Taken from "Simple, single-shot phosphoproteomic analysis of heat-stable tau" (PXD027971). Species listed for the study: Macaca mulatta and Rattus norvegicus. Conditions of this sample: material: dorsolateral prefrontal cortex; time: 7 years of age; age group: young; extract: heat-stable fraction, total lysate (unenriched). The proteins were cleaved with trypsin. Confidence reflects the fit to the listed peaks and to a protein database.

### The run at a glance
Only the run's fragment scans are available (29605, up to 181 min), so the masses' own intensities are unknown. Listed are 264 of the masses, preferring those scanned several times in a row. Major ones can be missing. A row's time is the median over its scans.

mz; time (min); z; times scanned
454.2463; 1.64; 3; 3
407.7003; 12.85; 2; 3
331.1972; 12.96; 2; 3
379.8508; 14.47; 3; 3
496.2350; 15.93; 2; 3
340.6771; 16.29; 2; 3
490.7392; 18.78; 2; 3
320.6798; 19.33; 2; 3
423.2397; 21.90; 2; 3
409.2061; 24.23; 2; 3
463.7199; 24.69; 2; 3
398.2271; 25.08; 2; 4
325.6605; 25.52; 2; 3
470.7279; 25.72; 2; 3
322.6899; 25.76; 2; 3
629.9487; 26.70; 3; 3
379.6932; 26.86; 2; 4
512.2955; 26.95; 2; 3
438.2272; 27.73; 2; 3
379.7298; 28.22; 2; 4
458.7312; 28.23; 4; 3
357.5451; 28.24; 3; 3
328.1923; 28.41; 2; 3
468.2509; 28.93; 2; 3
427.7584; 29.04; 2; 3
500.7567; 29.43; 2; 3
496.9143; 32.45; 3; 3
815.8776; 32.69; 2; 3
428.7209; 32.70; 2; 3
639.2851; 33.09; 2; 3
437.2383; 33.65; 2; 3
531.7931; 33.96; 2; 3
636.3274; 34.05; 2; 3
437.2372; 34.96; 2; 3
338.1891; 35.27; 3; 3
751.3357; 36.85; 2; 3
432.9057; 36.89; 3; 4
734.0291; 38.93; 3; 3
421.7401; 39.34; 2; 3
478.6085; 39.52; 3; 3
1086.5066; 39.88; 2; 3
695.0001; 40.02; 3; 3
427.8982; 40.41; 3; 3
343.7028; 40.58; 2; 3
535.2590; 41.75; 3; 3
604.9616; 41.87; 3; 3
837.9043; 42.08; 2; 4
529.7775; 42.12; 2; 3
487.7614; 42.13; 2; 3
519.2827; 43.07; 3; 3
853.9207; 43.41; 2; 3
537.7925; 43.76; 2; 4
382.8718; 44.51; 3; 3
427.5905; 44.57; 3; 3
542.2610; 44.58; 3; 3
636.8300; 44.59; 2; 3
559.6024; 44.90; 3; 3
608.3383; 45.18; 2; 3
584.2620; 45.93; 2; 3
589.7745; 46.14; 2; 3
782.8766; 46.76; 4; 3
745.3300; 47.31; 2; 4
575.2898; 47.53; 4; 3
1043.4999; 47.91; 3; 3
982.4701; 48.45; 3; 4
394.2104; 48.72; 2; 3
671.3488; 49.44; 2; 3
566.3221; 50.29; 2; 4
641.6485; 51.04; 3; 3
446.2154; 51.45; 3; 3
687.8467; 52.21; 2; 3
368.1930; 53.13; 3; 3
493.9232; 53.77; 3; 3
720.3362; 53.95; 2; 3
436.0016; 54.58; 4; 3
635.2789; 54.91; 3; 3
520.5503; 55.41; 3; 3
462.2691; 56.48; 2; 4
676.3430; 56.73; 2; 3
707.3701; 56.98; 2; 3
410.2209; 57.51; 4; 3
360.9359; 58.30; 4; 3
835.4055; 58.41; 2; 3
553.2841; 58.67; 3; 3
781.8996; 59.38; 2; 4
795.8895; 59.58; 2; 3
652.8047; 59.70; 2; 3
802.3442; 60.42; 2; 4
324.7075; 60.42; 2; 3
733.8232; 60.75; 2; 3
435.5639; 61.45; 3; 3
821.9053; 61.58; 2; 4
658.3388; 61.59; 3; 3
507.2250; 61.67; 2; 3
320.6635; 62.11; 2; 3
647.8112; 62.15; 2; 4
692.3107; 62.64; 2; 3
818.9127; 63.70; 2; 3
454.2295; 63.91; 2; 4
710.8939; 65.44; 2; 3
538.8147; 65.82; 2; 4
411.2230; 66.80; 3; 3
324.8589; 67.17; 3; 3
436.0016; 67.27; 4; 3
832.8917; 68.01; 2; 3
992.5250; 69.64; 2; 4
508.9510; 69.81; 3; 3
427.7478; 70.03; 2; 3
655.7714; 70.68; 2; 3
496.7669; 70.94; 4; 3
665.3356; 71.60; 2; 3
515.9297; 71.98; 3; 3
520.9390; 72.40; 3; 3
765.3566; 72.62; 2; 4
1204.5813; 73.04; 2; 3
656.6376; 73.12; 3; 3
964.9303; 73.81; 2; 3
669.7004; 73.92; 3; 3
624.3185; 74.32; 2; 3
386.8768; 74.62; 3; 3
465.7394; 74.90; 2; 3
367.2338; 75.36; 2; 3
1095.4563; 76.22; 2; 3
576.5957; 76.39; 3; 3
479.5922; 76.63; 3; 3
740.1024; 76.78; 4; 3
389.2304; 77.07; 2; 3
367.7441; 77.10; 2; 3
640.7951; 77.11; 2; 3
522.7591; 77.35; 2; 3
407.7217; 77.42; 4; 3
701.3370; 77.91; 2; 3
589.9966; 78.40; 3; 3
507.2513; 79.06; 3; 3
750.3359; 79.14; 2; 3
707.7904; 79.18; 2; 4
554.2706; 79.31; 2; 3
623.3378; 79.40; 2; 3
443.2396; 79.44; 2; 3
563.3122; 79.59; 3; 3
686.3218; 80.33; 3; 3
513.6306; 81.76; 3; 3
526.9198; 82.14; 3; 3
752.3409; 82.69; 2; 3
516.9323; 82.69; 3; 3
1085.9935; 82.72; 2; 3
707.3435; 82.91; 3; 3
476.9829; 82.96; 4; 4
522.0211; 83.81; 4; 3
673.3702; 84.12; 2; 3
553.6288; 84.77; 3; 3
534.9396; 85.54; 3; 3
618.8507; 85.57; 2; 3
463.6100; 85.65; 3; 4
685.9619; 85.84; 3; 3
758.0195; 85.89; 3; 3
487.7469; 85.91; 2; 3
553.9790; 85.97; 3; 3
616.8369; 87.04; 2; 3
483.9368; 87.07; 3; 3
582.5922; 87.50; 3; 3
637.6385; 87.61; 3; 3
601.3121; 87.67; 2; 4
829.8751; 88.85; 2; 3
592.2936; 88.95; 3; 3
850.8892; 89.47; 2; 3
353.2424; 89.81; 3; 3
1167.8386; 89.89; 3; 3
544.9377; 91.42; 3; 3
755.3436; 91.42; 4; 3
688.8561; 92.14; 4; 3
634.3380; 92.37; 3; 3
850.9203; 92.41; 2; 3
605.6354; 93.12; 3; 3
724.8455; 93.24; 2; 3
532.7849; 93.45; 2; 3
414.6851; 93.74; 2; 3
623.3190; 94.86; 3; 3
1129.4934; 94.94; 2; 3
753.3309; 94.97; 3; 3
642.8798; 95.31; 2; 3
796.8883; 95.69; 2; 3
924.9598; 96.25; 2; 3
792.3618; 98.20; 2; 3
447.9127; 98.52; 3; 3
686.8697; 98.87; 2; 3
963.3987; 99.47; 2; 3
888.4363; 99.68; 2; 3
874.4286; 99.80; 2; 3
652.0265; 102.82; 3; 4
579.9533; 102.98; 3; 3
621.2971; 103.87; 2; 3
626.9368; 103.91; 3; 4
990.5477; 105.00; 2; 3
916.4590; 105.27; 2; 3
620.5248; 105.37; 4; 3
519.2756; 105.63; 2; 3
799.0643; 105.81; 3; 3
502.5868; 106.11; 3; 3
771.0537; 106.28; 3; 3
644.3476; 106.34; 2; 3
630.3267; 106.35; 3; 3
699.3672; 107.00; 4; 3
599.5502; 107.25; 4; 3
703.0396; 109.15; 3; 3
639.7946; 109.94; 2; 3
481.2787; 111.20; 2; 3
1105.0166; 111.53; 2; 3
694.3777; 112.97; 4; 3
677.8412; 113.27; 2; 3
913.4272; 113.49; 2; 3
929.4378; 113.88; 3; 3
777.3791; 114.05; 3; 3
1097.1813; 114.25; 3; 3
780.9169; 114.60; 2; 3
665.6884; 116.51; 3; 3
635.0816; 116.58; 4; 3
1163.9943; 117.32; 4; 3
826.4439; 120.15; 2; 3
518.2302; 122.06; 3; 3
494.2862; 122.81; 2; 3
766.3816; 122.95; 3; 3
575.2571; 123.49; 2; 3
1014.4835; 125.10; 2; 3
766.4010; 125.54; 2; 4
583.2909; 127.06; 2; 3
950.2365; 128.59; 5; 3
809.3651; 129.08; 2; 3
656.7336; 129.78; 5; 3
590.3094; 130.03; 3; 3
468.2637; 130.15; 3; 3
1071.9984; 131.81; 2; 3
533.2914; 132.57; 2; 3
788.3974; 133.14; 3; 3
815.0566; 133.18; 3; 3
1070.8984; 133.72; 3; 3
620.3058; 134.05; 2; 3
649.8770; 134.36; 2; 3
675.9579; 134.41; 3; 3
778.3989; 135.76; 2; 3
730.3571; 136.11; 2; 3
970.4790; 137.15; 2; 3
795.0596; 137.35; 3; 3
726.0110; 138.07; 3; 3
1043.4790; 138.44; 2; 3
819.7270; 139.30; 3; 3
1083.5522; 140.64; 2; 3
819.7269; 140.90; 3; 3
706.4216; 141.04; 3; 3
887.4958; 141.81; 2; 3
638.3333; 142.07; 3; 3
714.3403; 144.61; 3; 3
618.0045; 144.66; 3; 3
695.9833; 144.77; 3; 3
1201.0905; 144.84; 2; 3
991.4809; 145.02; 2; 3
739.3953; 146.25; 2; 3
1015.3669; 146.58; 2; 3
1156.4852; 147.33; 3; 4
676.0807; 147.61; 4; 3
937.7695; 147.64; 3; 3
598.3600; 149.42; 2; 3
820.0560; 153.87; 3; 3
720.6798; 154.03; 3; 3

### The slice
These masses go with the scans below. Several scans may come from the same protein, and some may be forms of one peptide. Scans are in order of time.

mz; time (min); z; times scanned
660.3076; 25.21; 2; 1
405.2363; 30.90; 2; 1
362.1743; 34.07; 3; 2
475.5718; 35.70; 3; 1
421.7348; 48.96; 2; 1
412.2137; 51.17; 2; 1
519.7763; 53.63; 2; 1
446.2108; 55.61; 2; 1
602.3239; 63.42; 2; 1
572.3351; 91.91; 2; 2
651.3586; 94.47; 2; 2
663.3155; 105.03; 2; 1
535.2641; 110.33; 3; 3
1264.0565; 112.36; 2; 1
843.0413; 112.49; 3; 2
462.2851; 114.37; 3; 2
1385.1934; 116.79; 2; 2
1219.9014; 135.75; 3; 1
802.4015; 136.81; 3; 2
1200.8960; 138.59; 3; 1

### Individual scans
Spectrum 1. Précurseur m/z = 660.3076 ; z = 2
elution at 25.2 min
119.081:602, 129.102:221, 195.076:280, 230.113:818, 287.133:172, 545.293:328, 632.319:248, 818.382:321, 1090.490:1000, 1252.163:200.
Peaks accounted for: 545.293 -> y5 | 632.319 -> y6 +S | 818.382 -> y8 +GE | 1090.490 -> y11 +GSQ | 230.113 -> b2 +TQ | 287.133 -> b3 +G | 129.102 -> y1-H2O
Sequence: TQGSQGESPN(deam)SVK
Match confidence: strong

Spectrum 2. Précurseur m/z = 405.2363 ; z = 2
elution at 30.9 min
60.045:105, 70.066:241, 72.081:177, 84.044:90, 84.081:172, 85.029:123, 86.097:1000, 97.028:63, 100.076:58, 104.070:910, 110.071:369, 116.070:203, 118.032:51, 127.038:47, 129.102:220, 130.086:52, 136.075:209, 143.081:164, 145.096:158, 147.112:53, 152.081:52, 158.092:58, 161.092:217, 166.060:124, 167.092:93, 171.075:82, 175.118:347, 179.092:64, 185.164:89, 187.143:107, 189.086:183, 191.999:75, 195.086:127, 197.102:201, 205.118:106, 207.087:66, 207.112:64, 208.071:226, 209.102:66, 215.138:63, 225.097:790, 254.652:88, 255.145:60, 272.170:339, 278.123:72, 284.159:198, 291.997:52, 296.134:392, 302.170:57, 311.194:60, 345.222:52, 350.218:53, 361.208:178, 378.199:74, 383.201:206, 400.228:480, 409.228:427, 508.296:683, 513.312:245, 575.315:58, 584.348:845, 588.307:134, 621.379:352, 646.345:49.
Peaks accounted for: 175.118 -> y1 +R | 272.170 -> y2 +P | 409.228 -> y3 +H | 508.296 -> y4 +V | 254.652 -> y4^2+ | 621.379 -> y5 +I | 311.194 -> y5^2+ | 189.086 -> b2 +ST | 302.170 -> b3 +I | 158.092 -> y1-NH3 | 255.145 -> y2-NH3 | 171.075 -> b2-H2O | 284.159 -> b3-H2O | 60.045 -> a1 | 161.092 -> a2 | 350.218 -> internal IVH | 70.066 -> imm P | 72.081 -> imm V | 86.097 -> imm L/I | 110.071 -> imm H
Sequence: STIVHPR
Match confidence: very strong

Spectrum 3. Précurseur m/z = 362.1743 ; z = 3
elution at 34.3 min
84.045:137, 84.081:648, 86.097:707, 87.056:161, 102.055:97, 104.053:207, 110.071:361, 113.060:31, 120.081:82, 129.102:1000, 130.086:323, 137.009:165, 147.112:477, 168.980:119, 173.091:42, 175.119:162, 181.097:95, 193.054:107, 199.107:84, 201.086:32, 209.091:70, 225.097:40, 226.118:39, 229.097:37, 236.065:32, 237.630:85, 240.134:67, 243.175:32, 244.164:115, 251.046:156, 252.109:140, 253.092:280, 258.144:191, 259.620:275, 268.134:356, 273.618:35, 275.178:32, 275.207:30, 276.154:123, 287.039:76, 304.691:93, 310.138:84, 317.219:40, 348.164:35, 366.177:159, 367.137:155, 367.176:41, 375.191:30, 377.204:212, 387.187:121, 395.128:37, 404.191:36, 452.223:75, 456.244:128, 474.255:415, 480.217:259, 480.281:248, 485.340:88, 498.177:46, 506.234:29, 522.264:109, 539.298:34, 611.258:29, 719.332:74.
Peaks accounted for: 147.112 -> y1 +K | 276.154 -> y2 +E | 377.204 -> y3 +T | 474.255 -> y4 +P | 237.630 -> y4^2+ | 719.332 -> y6 +NM | 366.177 -> b3 +LDH | 480.217 -> b4 +N | 611.258 -> b5 +M | 129.102 -> y1-H2O | 130.086 -> y1-NH3 | 258.144 -> y2-H2O | 456.244 -> y4-H2O | 348.164 -> b3-H2O | 452.223 -> a4 | 367.137 -> internal DHN | 498.177 -> internal DHNM | 84.045 -> imm E-H2O | 84.081 -> imm K-NH3 | 86.097 -> imm L/I | 87.056 -> imm N | 102.055 -> imm E | 104.053 -> imm M | 110.071 -> imm H
Sequence: LDHNMPTEK
Match confidence: very strong

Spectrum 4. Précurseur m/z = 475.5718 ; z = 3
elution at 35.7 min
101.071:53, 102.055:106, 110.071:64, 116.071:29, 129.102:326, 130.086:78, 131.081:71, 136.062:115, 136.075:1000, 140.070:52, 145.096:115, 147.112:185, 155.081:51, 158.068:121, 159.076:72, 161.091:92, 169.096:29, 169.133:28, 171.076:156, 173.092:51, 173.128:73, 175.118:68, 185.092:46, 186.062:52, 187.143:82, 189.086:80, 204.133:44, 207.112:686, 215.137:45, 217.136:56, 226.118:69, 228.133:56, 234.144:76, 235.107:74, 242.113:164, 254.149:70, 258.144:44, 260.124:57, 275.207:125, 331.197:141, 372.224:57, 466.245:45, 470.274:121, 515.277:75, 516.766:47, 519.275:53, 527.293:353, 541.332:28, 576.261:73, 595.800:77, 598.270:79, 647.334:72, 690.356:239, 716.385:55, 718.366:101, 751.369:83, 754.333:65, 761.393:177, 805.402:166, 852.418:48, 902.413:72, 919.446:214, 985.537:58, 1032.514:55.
Peaks accounted for: 147.112 -> y1 +K | 275.207 -> y2 +K | 519.275 -> y4 +ED | 647.334 -> y5 +Q | 718.366 -> y6 +A | 805.402 -> y7 +S | 919.446 -> y8 +N | 516.766 -> y9^2+ +L | 595.800 -> y11^2+ +GT | 235.107 -> b2 +AY | 129.102 -> y1-H2O | 130.086 -> y1-NH3 | 372.224 -> y3-H2O | 902.413 -> y8-NH3 | 207.112 -> a2 | 131.081 -> internal GT-CO | 159.076 -> internal GT | 187.143 -> internal TL-CO | 215.137 -> internal TL | 228.133 -> internal LN | 101.071 -> imm Q | 102.055 -> imm E | 136.075 -> imm Y
Sequence: AYGTLNSAQEDKK
Match confidence: very strong

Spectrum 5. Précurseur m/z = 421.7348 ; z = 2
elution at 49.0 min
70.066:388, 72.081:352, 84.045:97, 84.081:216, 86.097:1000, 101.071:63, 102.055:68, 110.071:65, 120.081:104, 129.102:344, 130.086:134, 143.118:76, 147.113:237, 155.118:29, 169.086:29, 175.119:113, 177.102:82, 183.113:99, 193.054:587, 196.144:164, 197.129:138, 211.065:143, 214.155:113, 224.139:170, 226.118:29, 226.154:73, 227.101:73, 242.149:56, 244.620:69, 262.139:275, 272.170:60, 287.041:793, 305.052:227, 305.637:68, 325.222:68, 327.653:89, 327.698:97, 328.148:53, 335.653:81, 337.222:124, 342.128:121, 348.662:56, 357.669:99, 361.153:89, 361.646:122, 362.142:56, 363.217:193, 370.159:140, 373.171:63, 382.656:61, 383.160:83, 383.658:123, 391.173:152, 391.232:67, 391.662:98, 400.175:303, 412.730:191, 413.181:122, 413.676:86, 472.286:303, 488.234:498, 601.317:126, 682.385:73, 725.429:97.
Peaks accounted for: 147.113 -> y1 +K | 262.139 -> y2 +D | 488.234 -> y4 +PE | 244.620 -> y4^2+ | 601.317 -> y5 +L | 242.149 -> b2 +QL | 129.102 -> y1-H2O | 130.086 -> y1-NH3 | 373.171 -> y3-H2O | 224.139 -> b2-H2O | 337.222 -> b3-H2O | 101.071 -> a1 | 214.155 -> a2 | 412.730 -> precursor-H2O^2+ | 342.128 -> internal PED | 70.066 -> imm P | 84.045 -> imm E-H2O | 84.081 -> imm K-NH3 | 86.097 -> imm L/I | 102.055 -> imm E
Sequence: QLLPEDK
Match confidence: strong

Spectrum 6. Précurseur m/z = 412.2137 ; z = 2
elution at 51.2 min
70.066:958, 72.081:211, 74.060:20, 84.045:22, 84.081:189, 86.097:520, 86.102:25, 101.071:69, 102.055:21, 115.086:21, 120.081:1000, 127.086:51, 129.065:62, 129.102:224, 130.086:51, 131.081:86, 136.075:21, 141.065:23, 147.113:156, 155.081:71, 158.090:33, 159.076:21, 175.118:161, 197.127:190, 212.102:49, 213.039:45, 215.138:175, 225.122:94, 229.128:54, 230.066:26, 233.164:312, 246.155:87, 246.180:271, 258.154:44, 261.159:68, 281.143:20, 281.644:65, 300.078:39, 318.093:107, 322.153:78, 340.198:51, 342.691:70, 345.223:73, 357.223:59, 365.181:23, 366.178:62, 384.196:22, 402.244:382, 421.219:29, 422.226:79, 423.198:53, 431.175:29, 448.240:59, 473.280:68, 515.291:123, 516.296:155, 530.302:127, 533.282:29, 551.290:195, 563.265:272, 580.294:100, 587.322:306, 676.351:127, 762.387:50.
Peaks accounted for: 147.113 -> y1 +K | 246.180 -> y2 +V | 448.240 -> y4 +SD | 563.265 -> y5 +D | 676.351 -> y6 +L | 261.159 -> b2 +FL | 129.102 -> y1-H2O | 130.086 -> y1-NH3 | 233.164 -> a2 | 318.093 -> internal DSD | 431.175 -> internal LDSD | 72.081 -> imm V | 84.081 -> imm K-NH3 | 86.097 -> imm L/I | 120.081 -> imm F
Sequence: FLDSDVK
Match confidence: very strong
Another precursor seems to contribute: KGPGPGGPGGAGVAR (3+), giving 175.118 -> y1 | 246.155 -> y2 | 340.198 -> b4 | 345.223 -> y3 | 402.244 -> y4 | 473.280 -> y5 | 530.302 -> y6 | 551.290 -> b7 | 587.322 -> y7 | 762.387 -> b10

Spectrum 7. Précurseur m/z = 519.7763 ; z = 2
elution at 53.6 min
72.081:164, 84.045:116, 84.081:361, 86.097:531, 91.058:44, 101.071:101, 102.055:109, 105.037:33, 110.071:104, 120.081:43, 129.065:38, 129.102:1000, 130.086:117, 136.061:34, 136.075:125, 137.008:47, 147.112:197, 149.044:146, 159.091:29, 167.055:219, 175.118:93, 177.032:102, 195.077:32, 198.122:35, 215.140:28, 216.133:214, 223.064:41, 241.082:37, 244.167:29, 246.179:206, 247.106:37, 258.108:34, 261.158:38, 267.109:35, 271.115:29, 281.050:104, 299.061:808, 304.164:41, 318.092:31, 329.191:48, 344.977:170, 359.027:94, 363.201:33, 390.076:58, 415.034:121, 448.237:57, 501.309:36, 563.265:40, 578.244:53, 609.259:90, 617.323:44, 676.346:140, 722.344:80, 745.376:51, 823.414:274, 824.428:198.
Relative to scan 6, this peptide measures about 215.13 Da heavier. Recurring here: scan 6's y1, y2, y4, y5 and y6.
Peaks accounted for: 147.112 -> y1 +K | 246.179 -> y2 +V | 448.237 -> y4 +SD | 563.265 -> y5 +D | 676.346 -> y6 +L | 823.414 -> y7 +F | 216.133 -> b2 +SK | 363.201 -> b3 +F | 129.102 -> y1-H2O | 130.086 -> y1-NH3 | 198.122 -> b2-H2O | 318.092 -> internal DSD | 72.081 -> imm V | 84.081 -> imm K-NH3 | 86.097 -> imm L/I | 120.081 -> imm F
Sequence: SKFLDSDVK
Match confidence: very strong

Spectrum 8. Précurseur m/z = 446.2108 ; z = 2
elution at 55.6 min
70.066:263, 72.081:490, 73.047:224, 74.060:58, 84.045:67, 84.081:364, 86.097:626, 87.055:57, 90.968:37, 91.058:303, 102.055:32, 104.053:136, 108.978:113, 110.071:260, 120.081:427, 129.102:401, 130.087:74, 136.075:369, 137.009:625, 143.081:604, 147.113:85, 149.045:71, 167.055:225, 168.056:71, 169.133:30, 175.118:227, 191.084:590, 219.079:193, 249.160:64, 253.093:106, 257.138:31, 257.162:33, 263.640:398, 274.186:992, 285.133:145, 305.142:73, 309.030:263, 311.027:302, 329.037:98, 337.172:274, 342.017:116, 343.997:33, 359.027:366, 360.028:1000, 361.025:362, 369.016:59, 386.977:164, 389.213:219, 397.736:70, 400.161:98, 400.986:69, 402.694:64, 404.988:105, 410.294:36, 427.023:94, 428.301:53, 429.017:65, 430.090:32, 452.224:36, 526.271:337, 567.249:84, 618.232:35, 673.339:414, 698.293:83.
Peaks accounted for: 175.118 -> y1 +R | 274.186 -> y2 +V | 389.213 -> y3 +D | 526.271 -> y4 +H | 263.640 -> y4^2+ | 673.339 -> y5 +F | 337.172 -> y5^2+ | 402.694 -> y6^2+ +M | 219.079 -> b2 +SM | 618.232 -> b5 +FHD | 257.162 -> y2-NH3 | 191.084 -> a2 | 400.161 -> internal FHD | 72.081 -> imm V | 104.053 -> imm M | 110.071 -> imm H | 120.081 -> imm F
Sequence: SMFHDVR
Match confidence: very strong

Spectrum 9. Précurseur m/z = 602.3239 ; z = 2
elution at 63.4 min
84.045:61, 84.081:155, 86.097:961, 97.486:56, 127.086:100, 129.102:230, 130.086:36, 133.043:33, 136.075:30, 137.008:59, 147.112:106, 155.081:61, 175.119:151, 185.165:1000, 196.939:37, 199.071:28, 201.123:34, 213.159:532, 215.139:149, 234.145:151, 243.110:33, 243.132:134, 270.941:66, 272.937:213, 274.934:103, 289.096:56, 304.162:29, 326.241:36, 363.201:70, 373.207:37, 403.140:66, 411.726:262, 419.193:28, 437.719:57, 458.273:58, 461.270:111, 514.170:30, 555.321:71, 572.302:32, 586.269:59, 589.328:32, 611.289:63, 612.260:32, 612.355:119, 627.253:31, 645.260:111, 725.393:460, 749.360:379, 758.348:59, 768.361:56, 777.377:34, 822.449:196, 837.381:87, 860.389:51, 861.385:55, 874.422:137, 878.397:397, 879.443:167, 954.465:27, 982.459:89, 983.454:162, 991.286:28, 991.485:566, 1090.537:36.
Peaks accounted for: 147.112 -> y1 +K | 234.145 -> y2 +S | 461.270 -> y4 +NI | 589.328 -> y5 +Q | 749.360 -> y6 +C(cam) | 878.397 -> y7 +E | 991.485 -> y8 +L | 1090.537 -> y9 +V | 213.159 -> b2 +LV | 326.241 -> b3 +L | 129.102 -> y1-H2O | 130.086 -> y1-NH3 | 572.302 -> y5-NH3 | 860.389 -> y7-H2O | 861.385 -> y7-NH3 | 185.165 -> a2 | 201.123 -> internal IS | 215.139 -> internal LE-CO | 243.110 -> internal QN | 243.132 -> internal LE | 289.096 -> internal C(cam)Q | 403.140 -> internal C(cam)QN | 84.045 -> imm E-H2O | 84.081 -> imm K-NH3 | 86.097 -> imm L/I | 133.043 -> imm C(cam)
Sequence: LVLEC(cam)QNISK
Match confidence: very strong

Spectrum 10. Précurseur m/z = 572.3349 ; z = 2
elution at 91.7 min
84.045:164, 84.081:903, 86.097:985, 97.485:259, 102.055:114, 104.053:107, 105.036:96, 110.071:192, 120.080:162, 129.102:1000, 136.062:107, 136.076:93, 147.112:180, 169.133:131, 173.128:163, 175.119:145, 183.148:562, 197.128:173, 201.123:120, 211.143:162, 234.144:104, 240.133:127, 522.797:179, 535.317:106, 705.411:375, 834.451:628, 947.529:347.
Peaks accounted for: 147.112 -> y1 +K | 234.144 -> y2 +S | 705.411 -> y7 | 834.451 -> y8 +E | 947.529 -> y9 +L | 522.797 -> y10^2+ +P | 197.128 -> b2 +VP | 129.102 -> y1-H2O | 169.133 -> a2 | 173.128 -> internal IS-CO | 183.148 -> internal PL-CO | 201.123 -> internal IS | 211.143 -> internal PL | 84.045 -> imm E-H2O | 84.081 -> imm K-NH3 | 86.097 -> imm L/I | 102.055 -> imm E
Sequence: VPLEGLTISSK
Match confidence: very strong

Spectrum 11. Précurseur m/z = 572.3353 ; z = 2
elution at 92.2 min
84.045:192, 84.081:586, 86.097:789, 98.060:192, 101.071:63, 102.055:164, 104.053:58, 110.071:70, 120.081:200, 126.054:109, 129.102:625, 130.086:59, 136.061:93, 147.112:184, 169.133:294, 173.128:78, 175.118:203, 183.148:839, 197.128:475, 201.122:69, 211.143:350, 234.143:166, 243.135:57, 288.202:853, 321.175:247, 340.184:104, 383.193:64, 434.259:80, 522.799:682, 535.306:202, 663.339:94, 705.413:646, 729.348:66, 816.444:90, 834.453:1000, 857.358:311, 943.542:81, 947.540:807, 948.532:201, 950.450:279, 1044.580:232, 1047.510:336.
The same precursor as scan 10. Shared peaks include that scan's b2, y1, y2, y7, y8, y9 and y10^2+.
Peaks accounted for: 147.112 -> y1 +K | 234.143 -> y2 +S | 321.175 -> y3 +S | 434.259 -> y4 +I | 535.306 -> y5 +T | 705.413 -> y7 +GL | 834.453 -> y8 +E | 947.540 -> y9 +L | 1044.580 -> y10 +P | 522.799 -> y10^2+ | 197.128 -> b2 +VP | 129.102 -> y1-H2O | 130.086 -> y1-NH3 | 816.444 -> y8-H2O | 169.133 -> a2 | 173.128 -> internal IS-CO | 183.148 -> internal PL-CO | 201.122 -> internal IS | 211.143 -> internal PL | 243.135 -> internal LE | 340.184 -> internal PLE | 84.045 -> imm E-H2O | 84.081 -> imm K-NH3 | 86.097 -> imm L/I | 102.055 -> imm E
Sequence: VPLEGLTISSK
Match confidence: very strong

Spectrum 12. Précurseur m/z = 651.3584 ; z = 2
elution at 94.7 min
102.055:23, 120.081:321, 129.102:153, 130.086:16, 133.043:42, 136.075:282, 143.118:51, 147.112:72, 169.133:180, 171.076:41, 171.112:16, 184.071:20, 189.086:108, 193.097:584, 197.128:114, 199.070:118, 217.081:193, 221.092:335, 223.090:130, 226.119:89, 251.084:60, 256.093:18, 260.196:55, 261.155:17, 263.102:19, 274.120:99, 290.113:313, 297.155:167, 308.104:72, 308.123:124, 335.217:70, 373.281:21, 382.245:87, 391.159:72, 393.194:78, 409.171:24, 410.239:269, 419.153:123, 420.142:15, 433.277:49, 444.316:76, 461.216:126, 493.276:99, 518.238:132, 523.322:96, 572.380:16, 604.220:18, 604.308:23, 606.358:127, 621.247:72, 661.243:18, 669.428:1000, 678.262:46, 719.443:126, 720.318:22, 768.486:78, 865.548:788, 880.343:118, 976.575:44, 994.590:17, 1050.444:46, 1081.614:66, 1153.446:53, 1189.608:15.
Peaks accounted for: 147.112 -> y1 +K | 260.196 -> y2 +L | 373.281 -> y3 +I | 444.316 -> y4 +A | 572.380 -> y5 +Q | 669.428 -> y6 +P | 335.217 -> y6^2+ | 865.548 -> y8 +PV | 433.277 -> y8^2+ | 994.590 -> y9 +E | 1081.614 -> y10 +S | 221.092 -> b2 +GY | 308.123 -> b3 +S | 129.102 -> y1-H2O | 130.086 -> y1-NH3 | 976.575 -> y9-H2O | 290.113 -> b3-H2O | 419.153 -> b4-H2O | 193.097 -> a2 | 169.133 -> internal PV-CO | 189.086 -> internal SE-CO | 197.128 -> internal PV | 199.070 -> internal SE-H2O | 217.081 -> internal SE | 226.119 -> internal PQ | 297.155 -> internal PQA | 410.239 -> internal PQAI | 493.276 -> internal PVPQA | 523.322 -> internal PQAIL | 606.358 -> internal PVPQAI | 102.055 -> imm E | 136.075 -> imm Y
Sequence: GYSEPVPQAILK
Match confidence: very strong

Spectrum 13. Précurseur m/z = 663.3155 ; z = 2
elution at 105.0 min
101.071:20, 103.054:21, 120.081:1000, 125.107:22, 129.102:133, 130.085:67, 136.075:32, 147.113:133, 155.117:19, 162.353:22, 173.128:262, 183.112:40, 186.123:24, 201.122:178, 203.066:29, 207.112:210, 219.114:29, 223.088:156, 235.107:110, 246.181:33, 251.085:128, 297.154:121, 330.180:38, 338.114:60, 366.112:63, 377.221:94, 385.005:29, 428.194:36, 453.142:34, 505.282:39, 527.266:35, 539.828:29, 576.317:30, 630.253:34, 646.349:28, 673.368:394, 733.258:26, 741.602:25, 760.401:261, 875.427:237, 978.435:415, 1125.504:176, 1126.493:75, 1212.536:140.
Peaks accounted for: 147.113 -> y1 +K | 246.181 -> y2 +V | 377.221 -> y3 +M | 505.282 -> y4 +Q | 576.317 -> y5 +A | 673.368 -> y6 +P | 760.401 -> y7 +S | 875.427 -> y8 +D | 978.435 -> y9 +C | 1125.504 -> y10 +F | 1212.536 -> y11 +S | 201.122 -> b2 +LS | 129.102 -> y1-H2O | 130.085 -> y1-NH3 | 183.112 -> b2-H2O | 330.180 -> b3-H2O | 173.128 -> a2 | 203.066 -> internal DS | 207.112 -> internal SF-CO | 223.088 -> internal FC-CO | 235.107 -> internal SF | 251.085 -> internal FC | 297.154 -> internal PAQ | 338.114 -> internal SFC | 366.112 -> internal FCD | 428.194 -> internal PAQM | 453.142 -> internal SFCD | 527.266 -> internal PAQMV | 101.071 -> imm Q | 120.081 -> imm F
Sequence: LSFCDSPAQMVK
Match confidence: very strong

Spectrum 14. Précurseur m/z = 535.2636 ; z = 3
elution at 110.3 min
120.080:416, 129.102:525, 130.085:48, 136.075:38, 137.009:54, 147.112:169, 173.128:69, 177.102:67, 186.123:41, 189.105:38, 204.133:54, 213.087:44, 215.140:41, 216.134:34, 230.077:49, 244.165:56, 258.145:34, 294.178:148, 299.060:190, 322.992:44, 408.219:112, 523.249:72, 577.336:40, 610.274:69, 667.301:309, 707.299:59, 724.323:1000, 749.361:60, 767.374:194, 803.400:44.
Peaks accounted for: none made
Sequence: no confident match

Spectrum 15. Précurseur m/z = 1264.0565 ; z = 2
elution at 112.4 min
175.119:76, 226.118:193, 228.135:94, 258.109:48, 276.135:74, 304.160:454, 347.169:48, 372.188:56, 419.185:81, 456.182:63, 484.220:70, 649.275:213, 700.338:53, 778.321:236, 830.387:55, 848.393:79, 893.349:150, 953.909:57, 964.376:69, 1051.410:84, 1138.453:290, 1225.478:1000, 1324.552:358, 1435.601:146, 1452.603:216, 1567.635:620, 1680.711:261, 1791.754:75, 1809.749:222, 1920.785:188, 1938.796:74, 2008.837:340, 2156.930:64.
Peaks accounted for: 175.119 -> y1 +R | 304.160 -> y2 +E | 419.185 -> y3 +D | 649.275 -> y5 +TE | 778.321 -> y6 +E | 893.349 -> y7 +D | 964.376 -> y8 +A | 1051.410 -> y9 +S | 1138.453 -> y10 +S | 1225.478 -> y11 +S | 1324.552 -> y12 +V | 1452.603 -> y13 +Q | 1567.635 -> y14 +D | 1680.711 -> y15 +I | 1809.749 -> y16 +E | 2008.837 -> y18 +AQ | 372.188 -> b4 | 1435.601 -> y13-NH3 | 1791.754 -> y16-H2O | 1920.785 -> y17-NH3 | 226.118 -> b3-H2O | 700.338 -> b7-H2O | 228.135 -> internal VQ | 258.109 -> internal QE | 276.135 -> internal QF | 347.169 -> internal QFA
Sequence: GSVQFAQEIDQVSSSADETEDER
Match confidence: very strong

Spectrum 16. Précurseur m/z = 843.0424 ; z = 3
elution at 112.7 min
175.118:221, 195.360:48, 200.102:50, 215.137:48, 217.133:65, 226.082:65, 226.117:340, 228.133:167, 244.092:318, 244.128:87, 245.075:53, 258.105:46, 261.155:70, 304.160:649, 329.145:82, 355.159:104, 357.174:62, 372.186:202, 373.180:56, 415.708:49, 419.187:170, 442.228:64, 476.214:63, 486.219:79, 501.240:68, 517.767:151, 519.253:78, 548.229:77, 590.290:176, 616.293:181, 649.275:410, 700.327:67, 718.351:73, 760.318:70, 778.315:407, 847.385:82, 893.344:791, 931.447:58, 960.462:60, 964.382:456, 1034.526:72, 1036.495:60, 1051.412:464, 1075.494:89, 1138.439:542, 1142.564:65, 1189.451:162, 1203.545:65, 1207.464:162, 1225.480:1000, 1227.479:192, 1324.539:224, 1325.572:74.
The same neutral mass as scan 15, at another charge and at about the same time. Shared peaks include scan 15's y5, y6, y7, y8, y9, y10, y11 and y12.
Peaks accounted for: 175.118 -> y1 +R | 304.160 -> y2 +E | 419.187 -> y3 +D | 548.229 -> y4 +E | 649.275 -> y5 +T | 778.315 -> y6 +E | 893.344 -> y7 +D | 964.382 -> y8 +A | 1051.412 -> y9 +S | 1138.439 -> y10 +S | 1225.480 -> y11 +S | 1324.539 -> y12 +V | 244.128 -> b3 +GSV | 372.186 -> b4 +Q | 519.253 -> b5 +F | 590.290 -> b6 +A | 718.351 -> b7 +Q | 847.385 -> b8 +E | 960.462 -> b9 +I | 1075.494 -> b10 +D | 1203.545 -> b11 +Q | 1207.464 -> y11-H2O | 226.117 -> b3-H2O | 355.159 -> b4-NH3 | 501.240 -> b5-H2O | 200.102 -> internal AQ | 228.133 -> internal VQ | 244.092 -> internal DQ | 245.075 -> internal DE | 258.105 -> internal QE | 329.145 -> internal AQE | 357.174 -> internal IDQ | 442.228 -> internal AQEI | 476.214 -> internal FAQE | 486.219 -> internal QEID
Sequence: GSVQFAQEIDQVSSSADETEDER
Match confidence: very strong

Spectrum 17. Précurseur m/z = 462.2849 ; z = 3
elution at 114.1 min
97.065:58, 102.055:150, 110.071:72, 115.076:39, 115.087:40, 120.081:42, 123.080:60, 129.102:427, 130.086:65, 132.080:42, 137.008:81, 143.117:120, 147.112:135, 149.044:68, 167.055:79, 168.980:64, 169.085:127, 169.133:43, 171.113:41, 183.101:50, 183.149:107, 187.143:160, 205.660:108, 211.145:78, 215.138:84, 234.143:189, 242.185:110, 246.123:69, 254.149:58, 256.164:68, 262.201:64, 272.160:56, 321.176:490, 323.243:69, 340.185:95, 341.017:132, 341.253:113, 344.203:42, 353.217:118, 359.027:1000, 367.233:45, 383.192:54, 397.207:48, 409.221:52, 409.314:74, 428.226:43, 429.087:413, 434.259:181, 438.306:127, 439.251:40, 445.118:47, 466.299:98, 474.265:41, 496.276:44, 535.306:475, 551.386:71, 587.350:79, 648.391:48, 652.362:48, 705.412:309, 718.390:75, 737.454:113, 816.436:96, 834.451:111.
Against scan 11, the neutral mass is about 241.18 Da heavier. Shared peaks include that scan's y1, y2, y3, y4, y5, y7 and y8. Shifted by that mass: that scan's b2 to 438.306 (b4 here).
Peaks accounted for: 147.112 -> y1 +K | 234.143 -> y2 +S | 321.176 -> y3 +S | 434.259 -> y4 +I | 535.306 -> y5 +T | 648.391 -> y6 +L | 705.412 -> y7 +G | 834.451 -> y8 +E | 242.185 -> b2 +LK | 341.253 -> b3 +V | 438.306 -> b4 +P | 551.386 -> b5 +L | 737.454 -> b7 +EG | 129.102 -> y1-H2O | 130.086 -> y1-NH3 | 344.203 -> y7-H2O^2+ | 816.436 -> y8-H2O | 409.221 -> y8-NH3^2+ | 323.243 -> b3-H2O | 211.145 -> b4-NH3^2+ | 254.149 -> internal GLT-H2O | 272.160 -> internal GLT | 340.185 -> internal PLE | 397.207 -> internal PLEG | 439.251 -> internal VPLE | 102.055 -> imm E
Sequence: LKVPLEGLTISSK
Match confidence: very strong

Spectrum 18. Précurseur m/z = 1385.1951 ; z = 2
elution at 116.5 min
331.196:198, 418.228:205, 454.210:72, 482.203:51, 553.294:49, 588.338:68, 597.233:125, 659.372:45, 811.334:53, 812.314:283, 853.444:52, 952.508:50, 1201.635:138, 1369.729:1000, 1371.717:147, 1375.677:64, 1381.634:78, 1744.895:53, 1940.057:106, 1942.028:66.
Peaks accounted for: none made
Sequence: no reliable match
Some peaks fit a peptide that may have been co-isolated: QPSWDQSPVSSTVPAPSSLSAAAVSPSK (2+), giving 331.196 -> y3 | 418.228 -> y4 | 588.338 -> y6 | 659.372 -> y7 | 1201.635 -> y13 | 1369.729 -> y15

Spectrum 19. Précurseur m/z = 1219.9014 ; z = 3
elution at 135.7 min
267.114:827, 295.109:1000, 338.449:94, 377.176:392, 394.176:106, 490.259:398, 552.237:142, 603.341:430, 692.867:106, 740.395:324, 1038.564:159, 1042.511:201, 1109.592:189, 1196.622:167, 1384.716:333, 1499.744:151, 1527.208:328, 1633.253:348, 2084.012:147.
Peaks accounted for: 377.176 -> y3 +SDR | 490.259 -> y4 +I | 603.341 -> y5 +L | 740.395 -> y6 +H | 1038.564 -> y9 +GQI | 1109.592 -> y10 +A | 1196.622 -> y11 +S | 1384.716 -> y13 +ST | 692.867 -> y13^2+ | 1499.744 -> y14 +D | 2084.012 -> y19 | 1042.511 -> y19^2+ | 1527.208 -> y28^2+ | 295.109 -> b2 +YM | 394.176 -> b3 +V | 267.114 -> a2 | 552.237 -> internal PNPNE
Sequence: YMVPNPNENSLNSNPVC(cam)DLDSTSAGQIHLISDR
Match confidence: strong

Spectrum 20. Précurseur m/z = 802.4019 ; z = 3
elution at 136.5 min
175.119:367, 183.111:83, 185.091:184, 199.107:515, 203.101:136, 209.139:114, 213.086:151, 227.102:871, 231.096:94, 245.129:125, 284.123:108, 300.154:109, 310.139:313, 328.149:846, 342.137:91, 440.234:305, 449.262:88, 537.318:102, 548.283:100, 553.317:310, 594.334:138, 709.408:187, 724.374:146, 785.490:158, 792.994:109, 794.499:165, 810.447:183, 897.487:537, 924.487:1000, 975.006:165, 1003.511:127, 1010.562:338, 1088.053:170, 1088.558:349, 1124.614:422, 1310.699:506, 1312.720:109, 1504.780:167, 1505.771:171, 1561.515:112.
Peaks accounted for: 175.119 -> y1 +R | 440.234 -> y3 +HQ | 553.317 -> y4 +L | 709.408 -> y6 +GV | 810.447 -> y7 +T | 897.487 -> y8 +S | 1010.562 -> y9 +L | 1124.614 -> y10 +N | 1310.699 -> y11 +W | 724.374 -> y12^2+ +H | 1504.780 -> y13 +G | 924.487 -> y16^2+ +PFV | 975.006 -> y17^2+ +T | 1088.053 -> y19^2+ +PE | 231.096 -> b2 +ET | 328.149 -> b3 +P | 213.086 -> b2-H2O | 310.139 -> b3-H2O | 203.101 -> a2 | 300.154 -> a3 | 199.107 -> internal TP | 227.102 -> internal PE | 245.129 -> internal PF | 1088.558 -> y19^2+ 13C | 1505.771 -> y13 13C
Sequence: ETPETPFVGHWNLSTGVLHQR
Match confidence: very strong

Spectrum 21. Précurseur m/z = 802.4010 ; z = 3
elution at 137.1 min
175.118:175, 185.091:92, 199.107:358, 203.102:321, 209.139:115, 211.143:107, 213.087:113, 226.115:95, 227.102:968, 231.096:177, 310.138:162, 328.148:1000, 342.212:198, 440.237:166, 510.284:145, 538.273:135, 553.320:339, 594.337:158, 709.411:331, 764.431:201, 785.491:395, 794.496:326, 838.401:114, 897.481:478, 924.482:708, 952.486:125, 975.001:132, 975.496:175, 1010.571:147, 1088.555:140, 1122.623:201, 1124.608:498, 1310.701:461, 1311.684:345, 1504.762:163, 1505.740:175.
The same precursor as scan 20. The peaks in common include scan 20's y6, y8, y9, y10, y11, y13, y16^2+ and y17^2+.
Peaks accounted for: 175.118 -> y1 +R | 440.237 -> y3 +HQ | 553.320 -> y4 +L | 709.411 -> y6 +GV | 897.481 -> y8 +ST | 1010.571 -> y9 +L | 1124.608 -> y10 +N | 1310.701 -> y11 +W | 1504.762 -> y13 +GH | 924.482 -> y16^2+ +PFV | 975.001 -> y17^2+ +T | 231.096 -> b2 +ET | 328.148 -> b3 +P | 213.087 -> b2-H2O | 310.138 -> b3-H2O | 203.102 -> a2 | 199.107 -> internal TP | 227.102 -> internal PE | 538.273 -> internal PFVGH | 975.496 -> y17^2+ 13C
Sequence: ETPETPFVGHWNLSTGVLHQR
Match confidence: very strong

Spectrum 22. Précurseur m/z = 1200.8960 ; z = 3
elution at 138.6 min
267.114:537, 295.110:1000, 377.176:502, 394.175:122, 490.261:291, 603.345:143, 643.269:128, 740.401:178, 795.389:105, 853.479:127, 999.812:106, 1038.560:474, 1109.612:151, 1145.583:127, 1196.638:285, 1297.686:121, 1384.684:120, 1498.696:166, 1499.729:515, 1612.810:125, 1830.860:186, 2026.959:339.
Relative to scan 19, the neutral mass is about 57.02 Da lighter. Shared peaks include that scan's y3, y4, y5, y6, y9, y10, y11 and y14. Moved by the same mass, divided by the ion's charge: scan 19's y19 to 2026.959, y28^2+ to 1498.696.
Peaks accounted for: 377.176 -> y3 +SDR | 490.261 -> y4 +I | 603.345 -> y5 +L | 740.401 -> y6 +H | 853.479 -> y7 +I | 1038.560 -> y9 +GQ | 1109.612 -> y10 +A | 1196.638 -> y11 +S | 1297.686 -> y12 +T | 1384.684 -> y13 +S | 1499.729 -> y14 +D | 1612.810 -> y15 +L | 1830.860 -> y17 +CD | 2026.959 -> y19 +PV | 1498.696 -> y28^2+ | 295.110 -> b2 +YM | 394.175 -> b3 +V | 267.114 -> a2 | 643.269 -> internal PVCDLD
Sequence: YMVPNPNENSLNSNPVCDLDSTSAGQIHLISDR
Match confidence: very strong

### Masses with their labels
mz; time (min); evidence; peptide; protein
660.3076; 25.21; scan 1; TQGSQGESPN(deam)SVK; C1H1orf146
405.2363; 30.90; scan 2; STIVHPR; C1H1orf146
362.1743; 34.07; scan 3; LDHNMPTEK; C1H1orf146
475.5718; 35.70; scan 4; AYGTLNSAQEDKK; C1H1orf146
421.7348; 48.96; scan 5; QLLPEDK; C1H1orf146
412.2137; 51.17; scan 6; FLDSDVK; C1H1orf146
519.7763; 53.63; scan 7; SKFLDSDVK; C1H1orf146
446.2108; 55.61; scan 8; SMFHDVR; C1H1orf146
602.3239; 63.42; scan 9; LVLEC(cam)QNISK; C1H1orf146
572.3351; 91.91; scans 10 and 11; VPLEGLTISSK; C1H1orf146
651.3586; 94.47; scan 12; GYSEPVPQAILK; C1H1orf146
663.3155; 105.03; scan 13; LSFCDSPAQMVK; C1H1orf146
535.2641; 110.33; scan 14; unassigned; -
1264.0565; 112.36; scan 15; GSVQFAQEIDQVSSSADETEDER; C1H1orf146
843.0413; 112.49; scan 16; GSVQFAQEIDQVSSSADETEDER; C1H1orf146
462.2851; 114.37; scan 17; LKVPLEGLTISSK; C1H1orf146
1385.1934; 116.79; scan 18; unassigned; -
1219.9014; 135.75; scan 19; YMVPNPNENSLNSNPVC(cam)DLDSTSAGQIHLISDR; C1H1orf146
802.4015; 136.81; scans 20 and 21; ETPETPFVGHWNLSTGVLHQR; C1H1orf146
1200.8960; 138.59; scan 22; YMVPNPNENSLNSNPVCDLDSTSAGQIHLISDR; C1H1orf146

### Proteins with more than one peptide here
- Scans 1, 2, 3, 4, 5, 6, 7, 8, 9, 10, 11, 12, 13, 15, 16, 17, 19, 20, 21 and 22: 16 peptides of BTB/POZ domain-containing protein 8 (C1H1orf146, A0A5F8A6B3). These scans cover residues 933-944, 994-1005, 1030-1042, 1057-1065, 1139-1145, 1195-1204, 1263-1295, 1324-1349, 1396-1416, 1524-1530, 1538-1560, 1719-1725 and 1741-1749 of its 1964 residues.